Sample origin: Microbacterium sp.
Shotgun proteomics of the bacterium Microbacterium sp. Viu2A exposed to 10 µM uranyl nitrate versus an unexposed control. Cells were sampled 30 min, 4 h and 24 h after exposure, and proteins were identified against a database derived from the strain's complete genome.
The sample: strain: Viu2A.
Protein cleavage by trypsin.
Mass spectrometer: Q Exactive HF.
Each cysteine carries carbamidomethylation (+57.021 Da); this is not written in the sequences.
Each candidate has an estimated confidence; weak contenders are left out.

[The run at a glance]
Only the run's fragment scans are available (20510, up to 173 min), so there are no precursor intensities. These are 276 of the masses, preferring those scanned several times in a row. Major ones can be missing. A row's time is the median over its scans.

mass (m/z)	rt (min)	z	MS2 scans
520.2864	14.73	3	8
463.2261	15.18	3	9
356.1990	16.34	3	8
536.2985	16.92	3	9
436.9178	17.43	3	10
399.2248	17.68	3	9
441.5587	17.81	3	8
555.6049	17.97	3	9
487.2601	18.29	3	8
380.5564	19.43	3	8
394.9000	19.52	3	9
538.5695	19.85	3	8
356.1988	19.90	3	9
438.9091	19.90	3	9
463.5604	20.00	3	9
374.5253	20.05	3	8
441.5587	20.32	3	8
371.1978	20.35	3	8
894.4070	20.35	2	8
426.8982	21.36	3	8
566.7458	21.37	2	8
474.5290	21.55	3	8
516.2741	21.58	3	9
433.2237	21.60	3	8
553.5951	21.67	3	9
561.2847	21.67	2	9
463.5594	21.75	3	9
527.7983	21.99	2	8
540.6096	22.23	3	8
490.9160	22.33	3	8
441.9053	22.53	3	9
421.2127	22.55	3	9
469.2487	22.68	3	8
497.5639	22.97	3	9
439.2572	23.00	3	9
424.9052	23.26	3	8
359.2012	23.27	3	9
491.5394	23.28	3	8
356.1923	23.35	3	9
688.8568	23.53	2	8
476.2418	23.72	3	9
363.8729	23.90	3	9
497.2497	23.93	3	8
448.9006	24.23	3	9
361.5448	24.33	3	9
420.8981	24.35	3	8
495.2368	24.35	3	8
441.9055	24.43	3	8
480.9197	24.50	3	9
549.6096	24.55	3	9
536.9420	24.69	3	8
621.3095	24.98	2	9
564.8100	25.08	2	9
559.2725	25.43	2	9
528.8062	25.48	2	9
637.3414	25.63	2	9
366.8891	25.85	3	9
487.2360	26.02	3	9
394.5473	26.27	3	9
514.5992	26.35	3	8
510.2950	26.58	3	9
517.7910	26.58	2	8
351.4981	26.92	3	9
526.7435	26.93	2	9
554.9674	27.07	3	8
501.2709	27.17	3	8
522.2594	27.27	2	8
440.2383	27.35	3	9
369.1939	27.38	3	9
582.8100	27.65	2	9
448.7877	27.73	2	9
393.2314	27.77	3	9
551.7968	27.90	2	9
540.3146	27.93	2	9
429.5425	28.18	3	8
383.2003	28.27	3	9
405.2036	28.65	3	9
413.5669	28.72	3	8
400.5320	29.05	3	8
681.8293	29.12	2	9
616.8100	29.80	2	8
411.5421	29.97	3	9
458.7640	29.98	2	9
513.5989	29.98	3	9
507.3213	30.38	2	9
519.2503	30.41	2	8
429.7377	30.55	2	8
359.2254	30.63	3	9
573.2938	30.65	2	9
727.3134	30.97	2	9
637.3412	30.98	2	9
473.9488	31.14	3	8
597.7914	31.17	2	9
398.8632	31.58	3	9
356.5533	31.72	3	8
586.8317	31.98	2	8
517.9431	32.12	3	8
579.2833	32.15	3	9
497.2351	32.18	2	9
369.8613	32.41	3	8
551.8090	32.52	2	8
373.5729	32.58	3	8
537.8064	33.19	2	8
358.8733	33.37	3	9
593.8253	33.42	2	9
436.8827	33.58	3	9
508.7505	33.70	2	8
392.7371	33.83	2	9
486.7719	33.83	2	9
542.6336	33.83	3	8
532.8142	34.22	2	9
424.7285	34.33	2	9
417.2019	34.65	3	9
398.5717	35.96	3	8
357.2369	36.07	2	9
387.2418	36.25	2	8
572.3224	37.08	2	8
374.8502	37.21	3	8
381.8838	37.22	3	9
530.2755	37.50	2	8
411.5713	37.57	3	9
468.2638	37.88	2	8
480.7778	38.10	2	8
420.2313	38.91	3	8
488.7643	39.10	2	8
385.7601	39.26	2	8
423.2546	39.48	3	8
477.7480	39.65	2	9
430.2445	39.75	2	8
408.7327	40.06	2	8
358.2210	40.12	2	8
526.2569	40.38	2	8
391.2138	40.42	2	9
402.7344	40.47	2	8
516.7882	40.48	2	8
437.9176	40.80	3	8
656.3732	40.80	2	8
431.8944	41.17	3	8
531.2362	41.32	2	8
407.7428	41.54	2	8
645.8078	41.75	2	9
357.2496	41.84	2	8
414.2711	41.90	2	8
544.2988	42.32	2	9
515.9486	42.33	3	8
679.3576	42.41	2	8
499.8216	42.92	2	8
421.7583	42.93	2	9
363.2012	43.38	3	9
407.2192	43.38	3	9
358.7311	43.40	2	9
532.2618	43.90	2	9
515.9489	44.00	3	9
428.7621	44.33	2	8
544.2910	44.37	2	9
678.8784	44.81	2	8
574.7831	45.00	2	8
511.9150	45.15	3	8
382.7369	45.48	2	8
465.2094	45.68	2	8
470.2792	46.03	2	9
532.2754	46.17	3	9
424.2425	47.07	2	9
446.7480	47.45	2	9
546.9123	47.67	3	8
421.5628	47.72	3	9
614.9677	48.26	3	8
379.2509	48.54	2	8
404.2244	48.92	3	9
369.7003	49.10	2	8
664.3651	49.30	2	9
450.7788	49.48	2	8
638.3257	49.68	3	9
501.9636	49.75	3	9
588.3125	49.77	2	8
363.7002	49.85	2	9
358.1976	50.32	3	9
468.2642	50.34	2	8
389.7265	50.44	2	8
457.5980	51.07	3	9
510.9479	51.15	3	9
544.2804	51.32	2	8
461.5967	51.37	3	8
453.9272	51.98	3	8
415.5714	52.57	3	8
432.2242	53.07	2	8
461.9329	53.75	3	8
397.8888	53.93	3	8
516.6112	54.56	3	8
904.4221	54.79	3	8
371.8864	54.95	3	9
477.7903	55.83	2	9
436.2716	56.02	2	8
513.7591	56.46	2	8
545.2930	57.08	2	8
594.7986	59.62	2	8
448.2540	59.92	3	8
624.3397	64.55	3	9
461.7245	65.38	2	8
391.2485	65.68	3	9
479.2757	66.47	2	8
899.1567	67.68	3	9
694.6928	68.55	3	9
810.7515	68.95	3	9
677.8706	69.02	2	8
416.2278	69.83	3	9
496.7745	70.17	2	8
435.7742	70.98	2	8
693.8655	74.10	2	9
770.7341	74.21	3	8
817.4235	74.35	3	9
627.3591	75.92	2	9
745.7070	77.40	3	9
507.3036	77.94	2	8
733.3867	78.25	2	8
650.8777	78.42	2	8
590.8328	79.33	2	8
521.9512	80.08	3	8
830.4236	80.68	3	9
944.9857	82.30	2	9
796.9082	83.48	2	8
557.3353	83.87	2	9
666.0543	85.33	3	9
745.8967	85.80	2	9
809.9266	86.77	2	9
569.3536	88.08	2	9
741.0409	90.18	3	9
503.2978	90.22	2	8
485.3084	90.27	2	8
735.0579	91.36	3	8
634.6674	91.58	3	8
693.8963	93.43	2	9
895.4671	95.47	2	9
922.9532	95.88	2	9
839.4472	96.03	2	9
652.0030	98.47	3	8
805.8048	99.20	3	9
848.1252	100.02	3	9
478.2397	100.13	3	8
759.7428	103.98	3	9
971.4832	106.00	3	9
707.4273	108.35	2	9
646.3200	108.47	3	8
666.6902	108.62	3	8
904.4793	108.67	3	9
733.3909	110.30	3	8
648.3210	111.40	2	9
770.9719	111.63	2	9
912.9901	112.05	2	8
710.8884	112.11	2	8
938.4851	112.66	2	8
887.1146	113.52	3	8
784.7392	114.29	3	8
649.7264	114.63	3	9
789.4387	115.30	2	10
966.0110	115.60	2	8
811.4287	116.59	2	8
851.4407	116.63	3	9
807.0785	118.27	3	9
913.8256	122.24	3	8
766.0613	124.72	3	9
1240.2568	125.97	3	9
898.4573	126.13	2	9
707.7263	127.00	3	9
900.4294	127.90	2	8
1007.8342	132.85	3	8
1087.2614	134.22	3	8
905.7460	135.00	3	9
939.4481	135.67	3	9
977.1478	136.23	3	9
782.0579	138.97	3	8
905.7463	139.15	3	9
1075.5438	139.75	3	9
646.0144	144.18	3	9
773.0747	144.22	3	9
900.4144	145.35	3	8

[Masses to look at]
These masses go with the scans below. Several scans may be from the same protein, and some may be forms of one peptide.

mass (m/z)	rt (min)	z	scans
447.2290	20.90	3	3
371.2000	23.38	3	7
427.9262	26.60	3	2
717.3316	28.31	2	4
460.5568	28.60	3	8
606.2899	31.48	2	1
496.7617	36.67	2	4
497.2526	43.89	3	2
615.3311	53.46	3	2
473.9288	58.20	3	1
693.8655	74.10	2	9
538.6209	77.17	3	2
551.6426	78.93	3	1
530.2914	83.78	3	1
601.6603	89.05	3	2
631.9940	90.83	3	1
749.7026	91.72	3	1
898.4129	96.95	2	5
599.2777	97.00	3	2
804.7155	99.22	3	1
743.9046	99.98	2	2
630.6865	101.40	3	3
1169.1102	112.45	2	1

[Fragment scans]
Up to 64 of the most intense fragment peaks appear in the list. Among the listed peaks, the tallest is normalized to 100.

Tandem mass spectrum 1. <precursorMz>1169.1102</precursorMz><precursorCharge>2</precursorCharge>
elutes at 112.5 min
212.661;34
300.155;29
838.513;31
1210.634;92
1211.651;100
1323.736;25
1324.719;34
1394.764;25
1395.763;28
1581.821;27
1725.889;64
Peptide candidates:
* ALDALEGSWAIGDEAPVTGPIVR (60%)
* anything else (40%)
Source protein: Thymidine phosphorylase (NMQ05_06255, A0ACD4B9M8, Microbacterium maritypicum), if the peptide is right
Assignments:
- b3, 300.155
- y8, 838.513
- y12, 1210.634
- y13, 1323.736
- y14, 1394.764
- y14 iso1, 1395.763

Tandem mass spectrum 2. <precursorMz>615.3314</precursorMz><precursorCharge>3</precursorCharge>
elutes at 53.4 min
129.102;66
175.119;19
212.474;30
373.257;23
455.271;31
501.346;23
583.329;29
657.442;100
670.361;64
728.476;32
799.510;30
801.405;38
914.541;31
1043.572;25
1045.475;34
Peptide candidates:
* RGQIQSMEDAAGVKVVR (99%)
Source protein: Elongation factor G (fusA, A0A4Y4B0X9, Microbacterium maritypicum)
Assignments:
- y1, 175.119
- y3, 373.257
- b4, 455.271
- y4, 501.346
- b5, 583.329
- y6, 657.442
- b6, 670.361
- y7, 728.476
- y8, 799.510
- b7, 801.405
- y9, 914.541
- y10, 1043.572
- b9, 1045.475

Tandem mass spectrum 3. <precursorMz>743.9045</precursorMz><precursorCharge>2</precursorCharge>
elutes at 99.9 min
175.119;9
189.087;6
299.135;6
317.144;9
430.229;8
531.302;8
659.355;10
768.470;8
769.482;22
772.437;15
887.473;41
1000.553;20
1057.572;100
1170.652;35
Peptide candidates:
* TSQLGLDLQWVAR (99%)
Source protein: RNA polymerase sigma factor (NMQ05_08380, A0ACD4BAZ8, Microbacterium maritypicum)
Assignments:
- y1, 175.119
- b2, 189.087
- b3-H2O, 299.135
- b3, 317.144
- b4, 430.229
- y4, 531.302
- y5, 659.355
- y6, 772.437
- y7, 887.473
- y8, 1000.553
- y9, 1057.572
- y10, 1170.652

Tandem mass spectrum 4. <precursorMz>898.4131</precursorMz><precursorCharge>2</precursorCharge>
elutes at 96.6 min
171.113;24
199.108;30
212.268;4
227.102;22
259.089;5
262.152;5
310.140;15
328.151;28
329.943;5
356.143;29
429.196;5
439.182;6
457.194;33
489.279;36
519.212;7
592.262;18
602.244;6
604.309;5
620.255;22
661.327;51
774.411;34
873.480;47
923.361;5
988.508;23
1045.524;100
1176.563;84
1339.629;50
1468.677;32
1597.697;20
Peptide candidates:
* TPEEYMGDVIGDLNSR (99%)
Source protein: Elongation factor G (fusA, A0A4Y4B0X9, Microbacterium maritypicum)
Assignments:
- a2, 171.113
- b2, 199.108
- PE internal, 227.102
- y2, 262.152
- b3-H2O, 310.140
- b3, 328.151
- PEE internal, 356.143
- a4, 429.196
- b4-H2O, 439.182
- b4, 457.194
- y4, 489.279
- PEEY internal, 519.212
- a5, 592.262
- b5-H2O, 602.244
- y5, 604.309
- b5, 620.255
- y6, 661.327
- y7, 774.411
- y8, 873.480
- y9, 988.508
- y10, 1045.524
- y11, 1176.563
- y12, 1339.629
- y13, 1468.677

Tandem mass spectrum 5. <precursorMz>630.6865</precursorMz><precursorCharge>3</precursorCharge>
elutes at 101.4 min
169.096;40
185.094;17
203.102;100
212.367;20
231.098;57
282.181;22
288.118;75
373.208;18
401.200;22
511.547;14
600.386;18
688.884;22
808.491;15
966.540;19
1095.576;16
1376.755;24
Peptide candidates:
* TEGIIPAIESAHALAGALR (90%)
Source protein: Tryptophan synthase beta chain (trpB, A0AAJ5VEG7, Microbacterium maritypicum)
Assignments:
- PA internal, 169.096
- a2, 203.102
- b2, 231.098
- IPA internal, 282.181
- b3, 288.118
- a4, 373.208
- b4, 401.200
- y6, 600.386
- y14²⁺, 688.884
- y8, 808.491
- y10, 966.540
- y11, 1095.576
- y14, 1376.755

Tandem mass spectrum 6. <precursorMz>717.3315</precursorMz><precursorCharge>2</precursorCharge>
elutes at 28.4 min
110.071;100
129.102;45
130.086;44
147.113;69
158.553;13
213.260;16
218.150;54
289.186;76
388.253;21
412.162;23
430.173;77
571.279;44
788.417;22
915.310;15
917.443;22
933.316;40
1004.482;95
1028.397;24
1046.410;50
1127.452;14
Peptide candidates:
* EYHSEGDDIVAAK (99%)
Source protein: Triosephosphate isomerase (tpiA, A0AAD3X5J3, Microbacterium maritypicum)
Assignments:
- immonium H, 110.071
- y1-H2O, 129.102
- y1-NH3, 130.086
- y1, 147.113
- y2, 218.150
- y3, 289.186
- y4, 388.253
- b3-H2O, 412.162
- b3, 430.173
- y11²⁺, 571.279
- y8, 788.417
- b8-H2O, 915.310
- y9, 917.443
- b8, 933.316
- y10, 1004.482
- b9-H2O, 1028.397
- b9, 1046.410
- b10-H2O, 1127.452

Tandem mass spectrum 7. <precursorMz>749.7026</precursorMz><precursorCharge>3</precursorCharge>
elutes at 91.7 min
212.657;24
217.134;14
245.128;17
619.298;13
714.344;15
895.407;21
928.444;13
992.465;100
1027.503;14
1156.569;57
Peptide candidates:
* AGYSVHVVDVEVPFEVSEER (90%)
Source protein: UDP-N-acetylglucosamine kinase (MLI01_28560, A0A4Y4B813, Microbacterium maritypicum)
Assignments:
- PF internal, 245.128
- y5, 619.298
- b7, 714.344
- y7, 895.407
- b9, 928.444
- y8, 992.465
- b10, 1027.503
- b11, 1156.569

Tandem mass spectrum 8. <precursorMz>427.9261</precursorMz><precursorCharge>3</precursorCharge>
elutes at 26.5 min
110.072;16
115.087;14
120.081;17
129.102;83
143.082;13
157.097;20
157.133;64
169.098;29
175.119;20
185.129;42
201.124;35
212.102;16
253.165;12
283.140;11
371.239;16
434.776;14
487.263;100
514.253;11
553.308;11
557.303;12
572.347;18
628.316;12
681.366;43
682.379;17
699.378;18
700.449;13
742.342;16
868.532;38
Peptide candidates:
* LAASAPAKVQAVR (90%)
Source protein: DEAD/DEAH box helicase (NMQ05_13525, A0ACD4B3P9, Microbacterium maritypicum)
Assignments:
- a2, 157.133
- y1, 175.119
- b2, 185.129
- y8²⁺, 434.776
- y5, 572.347
- y6, 700.449
- y8, 868.532

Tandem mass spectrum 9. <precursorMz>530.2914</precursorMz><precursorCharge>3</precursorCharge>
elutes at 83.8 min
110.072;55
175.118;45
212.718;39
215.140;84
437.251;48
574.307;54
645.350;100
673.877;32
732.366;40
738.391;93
Peptide candidates:
* IEAFRDIVAHYVR (99%)
Source protein: ATP-dependent RNA helicase DeaD (deaD, A0A4Y4B6P1, Microbacterium maritypicum)
Assignments:
- immonium H, 110.072
- y1, 175.118
- a2, 215.140
- y3, 437.251
- y4, 574.307
- y5, 645.350
- y11²⁺, 673.877
- b6, 732.366
- y12²⁺, 738.391

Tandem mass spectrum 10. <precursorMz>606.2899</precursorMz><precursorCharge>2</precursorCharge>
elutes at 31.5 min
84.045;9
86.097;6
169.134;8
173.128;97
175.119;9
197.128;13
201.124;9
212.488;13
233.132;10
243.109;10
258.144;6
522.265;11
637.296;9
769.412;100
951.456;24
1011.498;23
Peptide candidates:
* M[Oxidation]LGEKDFAER (90%)
Source protein: Glutamate--tRNA ligase (gltX, A0A4Y4B246, Microbacterium maritypicum)
Assignments:
- immonium E-H2O, 84.045
- immonium L/I, 86.097
- y1, 175.119
- b2-CH4SO, 197.128
- a2, 233.132
- y4, 522.265
- y5, 637.296
- y8, 951.456

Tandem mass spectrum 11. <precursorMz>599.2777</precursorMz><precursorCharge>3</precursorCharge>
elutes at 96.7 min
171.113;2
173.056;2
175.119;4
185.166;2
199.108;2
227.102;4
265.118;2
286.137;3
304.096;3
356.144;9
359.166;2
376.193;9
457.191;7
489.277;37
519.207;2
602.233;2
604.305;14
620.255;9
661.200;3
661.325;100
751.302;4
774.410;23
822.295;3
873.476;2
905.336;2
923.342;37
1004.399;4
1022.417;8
Same neutral mass as scan 4, in a different charge state and at about the same time. Shared peaks include that scan's b2, b4, b5, y4, y5, y6, y7 and y8.
Peptide candidates:
* TPEEYMGDVIGDLNSR (99%)
Source protein: Elongation factor G (fusA, A0A4Y4B0X9, Microbacterium maritypicum)
Assignments:
- a2, 171.113
- GD internal, 173.056
- y1, 175.119
- b2, 199.108
- PE internal, 227.102
- IGD internal, 286.137
- MGD internal, 304.096
- PEE internal, 356.144
- y3-NH3, 359.166
- y3, 376.193
- b4, 457.191
- y4, 489.277
- PEEY internal, 519.207
- y5, 604.305
- b5, 620.255
- y6, 661.325
- b6, 751.302
- y7, 774.410
- y8, 873.476
- b8-H2O, 905.336
- b8, 923.342
- b9-H2O, 1004.399
- b9, 1022.417

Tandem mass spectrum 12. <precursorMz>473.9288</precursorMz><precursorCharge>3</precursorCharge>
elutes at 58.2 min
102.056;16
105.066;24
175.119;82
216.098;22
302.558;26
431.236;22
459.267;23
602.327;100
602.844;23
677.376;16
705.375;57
Peptide candidates:
* SQLRGYIEGQLR (90%)
Source protein: DivIVA domain-containing protein (NMQ05_07210, A0ACD4B9V8, Microbacterium maritypicum)
Assignments:
- immonium E, 102.056
- y1, 175.119
- b2, 216.098
- y5, 602.327
- y10²⁺, 602.844
- a6, 677.376
- b6, 705.375

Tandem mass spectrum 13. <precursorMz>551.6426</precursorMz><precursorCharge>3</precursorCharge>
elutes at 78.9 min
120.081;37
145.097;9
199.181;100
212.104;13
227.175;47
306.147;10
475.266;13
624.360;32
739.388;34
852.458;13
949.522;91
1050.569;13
Peptide candidates:
* ANPTILEPIMAVEVR (40%)
* anything else (60%)
Source protein: a variant or close relative of Elongation factor G (fusA, A0A4Y4B0X9, Microbacterium maritypicum), if the peptide is right
Assignments:
- b7, 739.388
- b9, 949.522

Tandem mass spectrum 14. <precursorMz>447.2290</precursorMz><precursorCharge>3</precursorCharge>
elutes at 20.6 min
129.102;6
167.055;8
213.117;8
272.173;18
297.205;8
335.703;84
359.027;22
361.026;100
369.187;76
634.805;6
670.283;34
Peptide candidates:
* EGDPRDERIPR (60%)
* anything else (40%)
Source protein: Histidine kinase (NMQ05_15180, A0ACD4B4X0, Microbacterium maritypicum), if the peptide is right
Assignments:
- y2, 272.173
- y5²⁺, 335.703
- DPR internal, 369.187
- b6, 670.283

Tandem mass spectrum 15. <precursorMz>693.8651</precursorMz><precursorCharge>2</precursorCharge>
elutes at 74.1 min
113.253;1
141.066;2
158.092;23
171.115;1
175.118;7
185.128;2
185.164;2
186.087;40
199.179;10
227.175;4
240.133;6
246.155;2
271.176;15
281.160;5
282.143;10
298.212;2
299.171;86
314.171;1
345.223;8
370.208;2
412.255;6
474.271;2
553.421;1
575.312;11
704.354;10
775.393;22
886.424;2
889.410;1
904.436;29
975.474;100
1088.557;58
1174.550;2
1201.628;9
Peptide candidates:
* NALIAEAETEVAR (99%)
Source protein: DivIVA domain-containing protein (NMQ05_07210, A0ACD4B9V8, Microbacterium maritypicum)
Assignments:
- a2, 158.092
- y1, 175.118
- AL internal, 185.128
- b2, 186.087
- LI-CO internal, 199.179
- LI internal, 227.175
- y2, 246.155
- a3, 271.176
- b3-H2O, 281.160
- b3-NH3, 282.143
- ALI internal, 298.212
- b3, 299.171
- IAE internal, 314.171
- y3, 345.223
- b4, 412.255
- y4, 474.271
- y5, 575.312
- y6, 704.354
- y7, 775.393
- y8-H2O, 886.424
- y8, 904.436
- y9, 975.474
- y10, 1088.557

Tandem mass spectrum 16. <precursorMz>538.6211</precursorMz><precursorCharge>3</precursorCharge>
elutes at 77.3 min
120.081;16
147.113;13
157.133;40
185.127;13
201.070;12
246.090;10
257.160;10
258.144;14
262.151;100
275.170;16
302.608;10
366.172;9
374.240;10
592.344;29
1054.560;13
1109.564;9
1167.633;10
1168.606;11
Peptide candidates:
* MNLDHLQAVAFVQK (90%)
Source protein: Triosephosphate isomerase (tpiA, A0AAD3X5J3, Microbacterium maritypicum)
Assignments:
- immonium F, 120.081
- y1, 147.113
- b2, 246.090
- y2-H2O, 257.160
- y2-NH3, 258.144
- y2, 275.170
- y3, 374.240
- y5, 592.344

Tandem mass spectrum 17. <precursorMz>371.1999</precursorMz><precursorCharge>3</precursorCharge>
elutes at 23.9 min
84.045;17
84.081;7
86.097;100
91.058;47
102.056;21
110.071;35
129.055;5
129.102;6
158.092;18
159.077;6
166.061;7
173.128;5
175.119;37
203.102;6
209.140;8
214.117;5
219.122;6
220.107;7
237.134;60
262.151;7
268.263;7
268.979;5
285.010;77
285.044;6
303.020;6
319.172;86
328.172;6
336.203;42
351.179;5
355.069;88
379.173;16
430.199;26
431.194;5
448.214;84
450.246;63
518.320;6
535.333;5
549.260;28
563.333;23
Peptide candidates:
* VHVNITEGSR (99%)
Source protein: Large ribosomal subunit protein bL19 (rplS, A0A4Y4B2M0, Microbacterium maritypicum)
Assignments:
- immonium E-H2O, 84.045
- immonium L/I, 86.097
- immonium E, 102.056
- immonium H, 110.071
- y1-NH3, 158.092
- y1, 175.119
- a2, 209.140
- VN internal, 214.117
- b2-H2O, 219.122
- b2, 237.134
- y2, 262.151
- y3, 319.172
- b3, 336.203
- HVN internal, 351.179
- y4, 448.214
- b4, 450.246
- a5, 535.333
- y5, 549.260
- b5, 563.333

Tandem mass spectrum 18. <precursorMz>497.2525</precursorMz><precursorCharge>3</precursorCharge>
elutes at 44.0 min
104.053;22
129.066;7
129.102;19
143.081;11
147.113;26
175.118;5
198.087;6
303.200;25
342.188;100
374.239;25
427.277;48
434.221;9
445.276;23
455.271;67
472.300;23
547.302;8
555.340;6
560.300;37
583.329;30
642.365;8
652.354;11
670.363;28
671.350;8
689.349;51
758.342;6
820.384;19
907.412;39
Against scan 2, this peptide measures about 354.24 Da lighter. Recurring here: that scan's b4, b5 and b6. Shifted by that mass: scan 2's y4 to 147.113 (y1 here), y6 to 303.200 (y3 here), y7 to 374.239 (y4 here), y8 to 445.276 (y5 here), y9 to 560.300 (y6 here).
Peptide candidates:
* RGQIQSMEDAAGVK (99%)
Source protein: Elongation factor G (fusA, A0A4Y4B0X9, Microbacterium maritypicum)
Assignments:
- immonium M, 104.053
- AG internal, 129.066
- y1-H2O, 129.102
- AA internal, 143.081
- y1, 147.113
- y3, 303.200
- b3, 342.188
- y4, 374.239
- a4, 427.277
- y5, 445.276
- b4, 455.271
- y6, 560.300
- b5, 583.329
- a6, 642.365
- b6-H2O, 652.354
- b6, 670.363
- y7, 689.349
- y8, 820.384
- y9, 907.412

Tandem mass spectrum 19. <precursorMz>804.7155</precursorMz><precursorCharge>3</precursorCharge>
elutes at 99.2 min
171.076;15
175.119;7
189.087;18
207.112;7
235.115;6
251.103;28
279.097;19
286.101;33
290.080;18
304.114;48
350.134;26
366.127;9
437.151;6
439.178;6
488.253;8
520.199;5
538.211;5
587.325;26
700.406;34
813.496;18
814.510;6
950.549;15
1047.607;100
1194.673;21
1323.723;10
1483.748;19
Peptide candidates:
* TSDYAYDICEFPHLIVNQAR (99%)
Source protein: 3-hydroxybenzoate 4-monooxygenase (F6W70_14600, A0AAD3ZYF2, Microbacterium maritypicum)
Assignments:
- b2-H2O, 171.076
- y1, 175.119
- b2, 189.087
- DY-CO internal, 251.103
- DY internal, 279.097
- b3-H2O, 286.101
- CE internal, 290.080
- b3, 304.114
- DYA internal, 350.134
- SDY internal, 366.127
- CEF internal, 437.151
- y4, 488.253
- b5-H2O, 520.199
- b5, 538.211
- y5, 587.325
- y6, 700.406
- y7, 813.496
- y8, 950.549
- y9, 1047.607
- y10, 1194.673
- y11, 1323.723
- y12, 1483.748

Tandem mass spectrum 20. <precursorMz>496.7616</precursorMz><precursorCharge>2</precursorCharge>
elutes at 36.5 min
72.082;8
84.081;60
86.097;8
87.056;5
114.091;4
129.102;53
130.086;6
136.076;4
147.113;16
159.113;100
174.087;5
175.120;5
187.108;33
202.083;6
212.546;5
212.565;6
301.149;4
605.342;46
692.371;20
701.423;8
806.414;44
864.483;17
Peptide candidates:
* SVNSPYLGR (99%)
Source protein: Dihydroorotase (pyrC, A0AAD3X5H9, Microbacterium maritypicum)
Assignments:
- immonium V, 72.082
- immonium L/I, 86.097
- immonium N, 87.056
- immonium Y, 136.076
- a2, 159.113
- NS-CO internal, 174.087
- y1, 175.120
- b2, 187.108
- NS internal, 202.083
- b3, 301.149
- y5, 605.342
- y6, 692.371
- y7, 806.414

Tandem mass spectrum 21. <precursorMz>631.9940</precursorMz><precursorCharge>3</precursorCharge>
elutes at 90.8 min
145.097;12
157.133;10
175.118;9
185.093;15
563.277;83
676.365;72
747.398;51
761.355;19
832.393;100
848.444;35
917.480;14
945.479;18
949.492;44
Peptide candidates:
* LNRFDDAITTALSETAR (99%)
Source protein: ATP-dependent RNA helicase DeaD (deaD, A0A4Y4B6P1, Microbacterium maritypicum)
Assignments:
- y1, 175.118
- y5, 563.277
- y6, 676.365
- y7, 747.398
- b6, 761.355
- b7, 832.393
- y8, 848.444
- a8, 917.480
- b8, 945.479
- y9, 949.492

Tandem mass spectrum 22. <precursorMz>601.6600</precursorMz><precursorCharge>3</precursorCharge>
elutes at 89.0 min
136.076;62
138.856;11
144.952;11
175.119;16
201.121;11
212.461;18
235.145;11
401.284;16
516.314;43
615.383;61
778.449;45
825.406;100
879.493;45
Peptide candidates:
* LRVPDEDVTYVDLIR (99%)
Source protein: Glutamate--tRNA ligase (gltX, A0A4Y4B246, Microbacterium maritypicum)
Assignments:
- immonium Y, 136.076
- y1, 175.119
- y3, 401.284
- y4, 516.314
- y5, 615.383
- y6, 778.449
- b7, 825.406
- y7, 879.493

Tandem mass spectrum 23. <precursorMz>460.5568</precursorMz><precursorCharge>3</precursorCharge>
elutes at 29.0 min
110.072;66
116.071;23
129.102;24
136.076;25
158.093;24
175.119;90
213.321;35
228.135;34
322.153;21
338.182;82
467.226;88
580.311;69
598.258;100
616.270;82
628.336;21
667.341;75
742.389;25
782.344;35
Peptide candidates:
* ENRTDPSIEYR (99%)
Source protein: Uncharacterized protein (F6W70_09220, A0A4Y4B7N7, Microbacterium maritypicum)
Assignments:
- immonium Y, 136.076
- y1-NH3, 158.093
- y1, 175.119
- y2, 338.182
- y3, 467.226
- y4, 580.311
- b5-H2O, 598.258
- b5, 616.270
- y5, 667.341
- b7-H2O, 782.344

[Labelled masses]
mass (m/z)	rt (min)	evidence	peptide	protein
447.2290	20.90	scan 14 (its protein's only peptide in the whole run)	EGDPRDERIPR (uncertain)	Histidine kinase (A0ACD4B4X0), if the peptide is right (rests on one peptide)
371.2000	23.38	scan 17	VHVNITEGSR	rplS
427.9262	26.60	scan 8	LAASAPAKVQAVR	DEAD/DEAH box helicase (A0ACD4B3P9)
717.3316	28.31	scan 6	EYHSEGDDIVAAK	tpiA
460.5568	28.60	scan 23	ENRTDPSIEYR	Uncharacterized protein (A0A4Y4B7N7)
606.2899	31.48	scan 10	M[Oxidation]LGEKDFAER	gltX
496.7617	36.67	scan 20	SVNSPYLGR	pyrC
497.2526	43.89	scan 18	RGQIQSMEDAAGVK	fusA
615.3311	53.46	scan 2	RGQIQSMEDAAGVKVVR	fusA
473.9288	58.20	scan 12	SQLRGYIEGQLR	DivIVA domain-containing protein (A0ACD4B9V8)
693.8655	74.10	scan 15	NALIAEAETEVAR	DivIVA domain-containing protein (A0ACD4B9V8)
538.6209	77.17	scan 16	MNLDHLQAVAFVQK	tpiA
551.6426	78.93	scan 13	ANPTILEPIMAVEVR (only a guess)	a variant or close relative of fusA, if the peptide is right
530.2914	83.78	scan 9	IEAFRDIVAHYVR	deaD
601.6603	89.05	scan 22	LRVPDEDVTYVDLIR	gltX
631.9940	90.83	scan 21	LNRFDDAITTALSETAR	deaD
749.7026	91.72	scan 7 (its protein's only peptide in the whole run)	AGYSVHVVDVEVPFEVSEER	UDP-N-acetylglucosamine kinase (A0A4Y4B813) (rests on one peptide)
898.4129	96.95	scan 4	TPEEYMGDVIGDLNSR	fusA
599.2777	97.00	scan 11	TPEEYMGDVIGDLNSR	fusA
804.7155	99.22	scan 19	TSDYAYDICEFPHLIVNQAR	3-hydroxybenzoate 4-monooxygenase (A0AAD3ZYF2)
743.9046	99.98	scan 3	TSQLGLDLQWVAR	RNA polymerase sigma factor (A0ACD4BAZ8)
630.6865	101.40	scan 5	TEGIIPAIESAHALAGALR	trpB
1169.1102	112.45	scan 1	ALDALEGSWAIGDEAPVTGPIVR (uncertain)	Thymidine phosphorylase (A0ACD4B9M8), if the peptide is right

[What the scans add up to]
- Scans 2, 4, 11 and 18: 3 peptides of Elongation factor G (fusA, A0A4Y4B0X9, Microbacterium maritypicum). These scans cover residues 622-654 of its 704 residues. Scan 13 may belong here too.
- Scans 6 and 16: 2 peptides of Triosephosphate isomerase (tpiA, A0AAD3X5J3, Microbacterium maritypicum). These scans cover residues 16-29 and 110-122 of its 263 residues.
- Scans 9 and 21: 2 peptides of ATP-dependent RNA helicase DeaD (deaD, A0A4Y4B6P1, Microbacterium maritypicum). These scans cover residues 391-420 of its 608 residues.
- Scans 10 and 22: 2 peptides of Glutamate--tRNA ligase (gltX, A0A4Y4B246, Microbacterium maritypicum). These scans cover residues 167-181 and 344-353 of its 501 residues.
- Scans 12 and 15: 2 peptides of DivIVA domain-containing protein (NMQ05_07210, A0ACD4B9V8, Microbacterium maritypicum). These scans cover residues 117-129 and 168-179 of its 198 residues.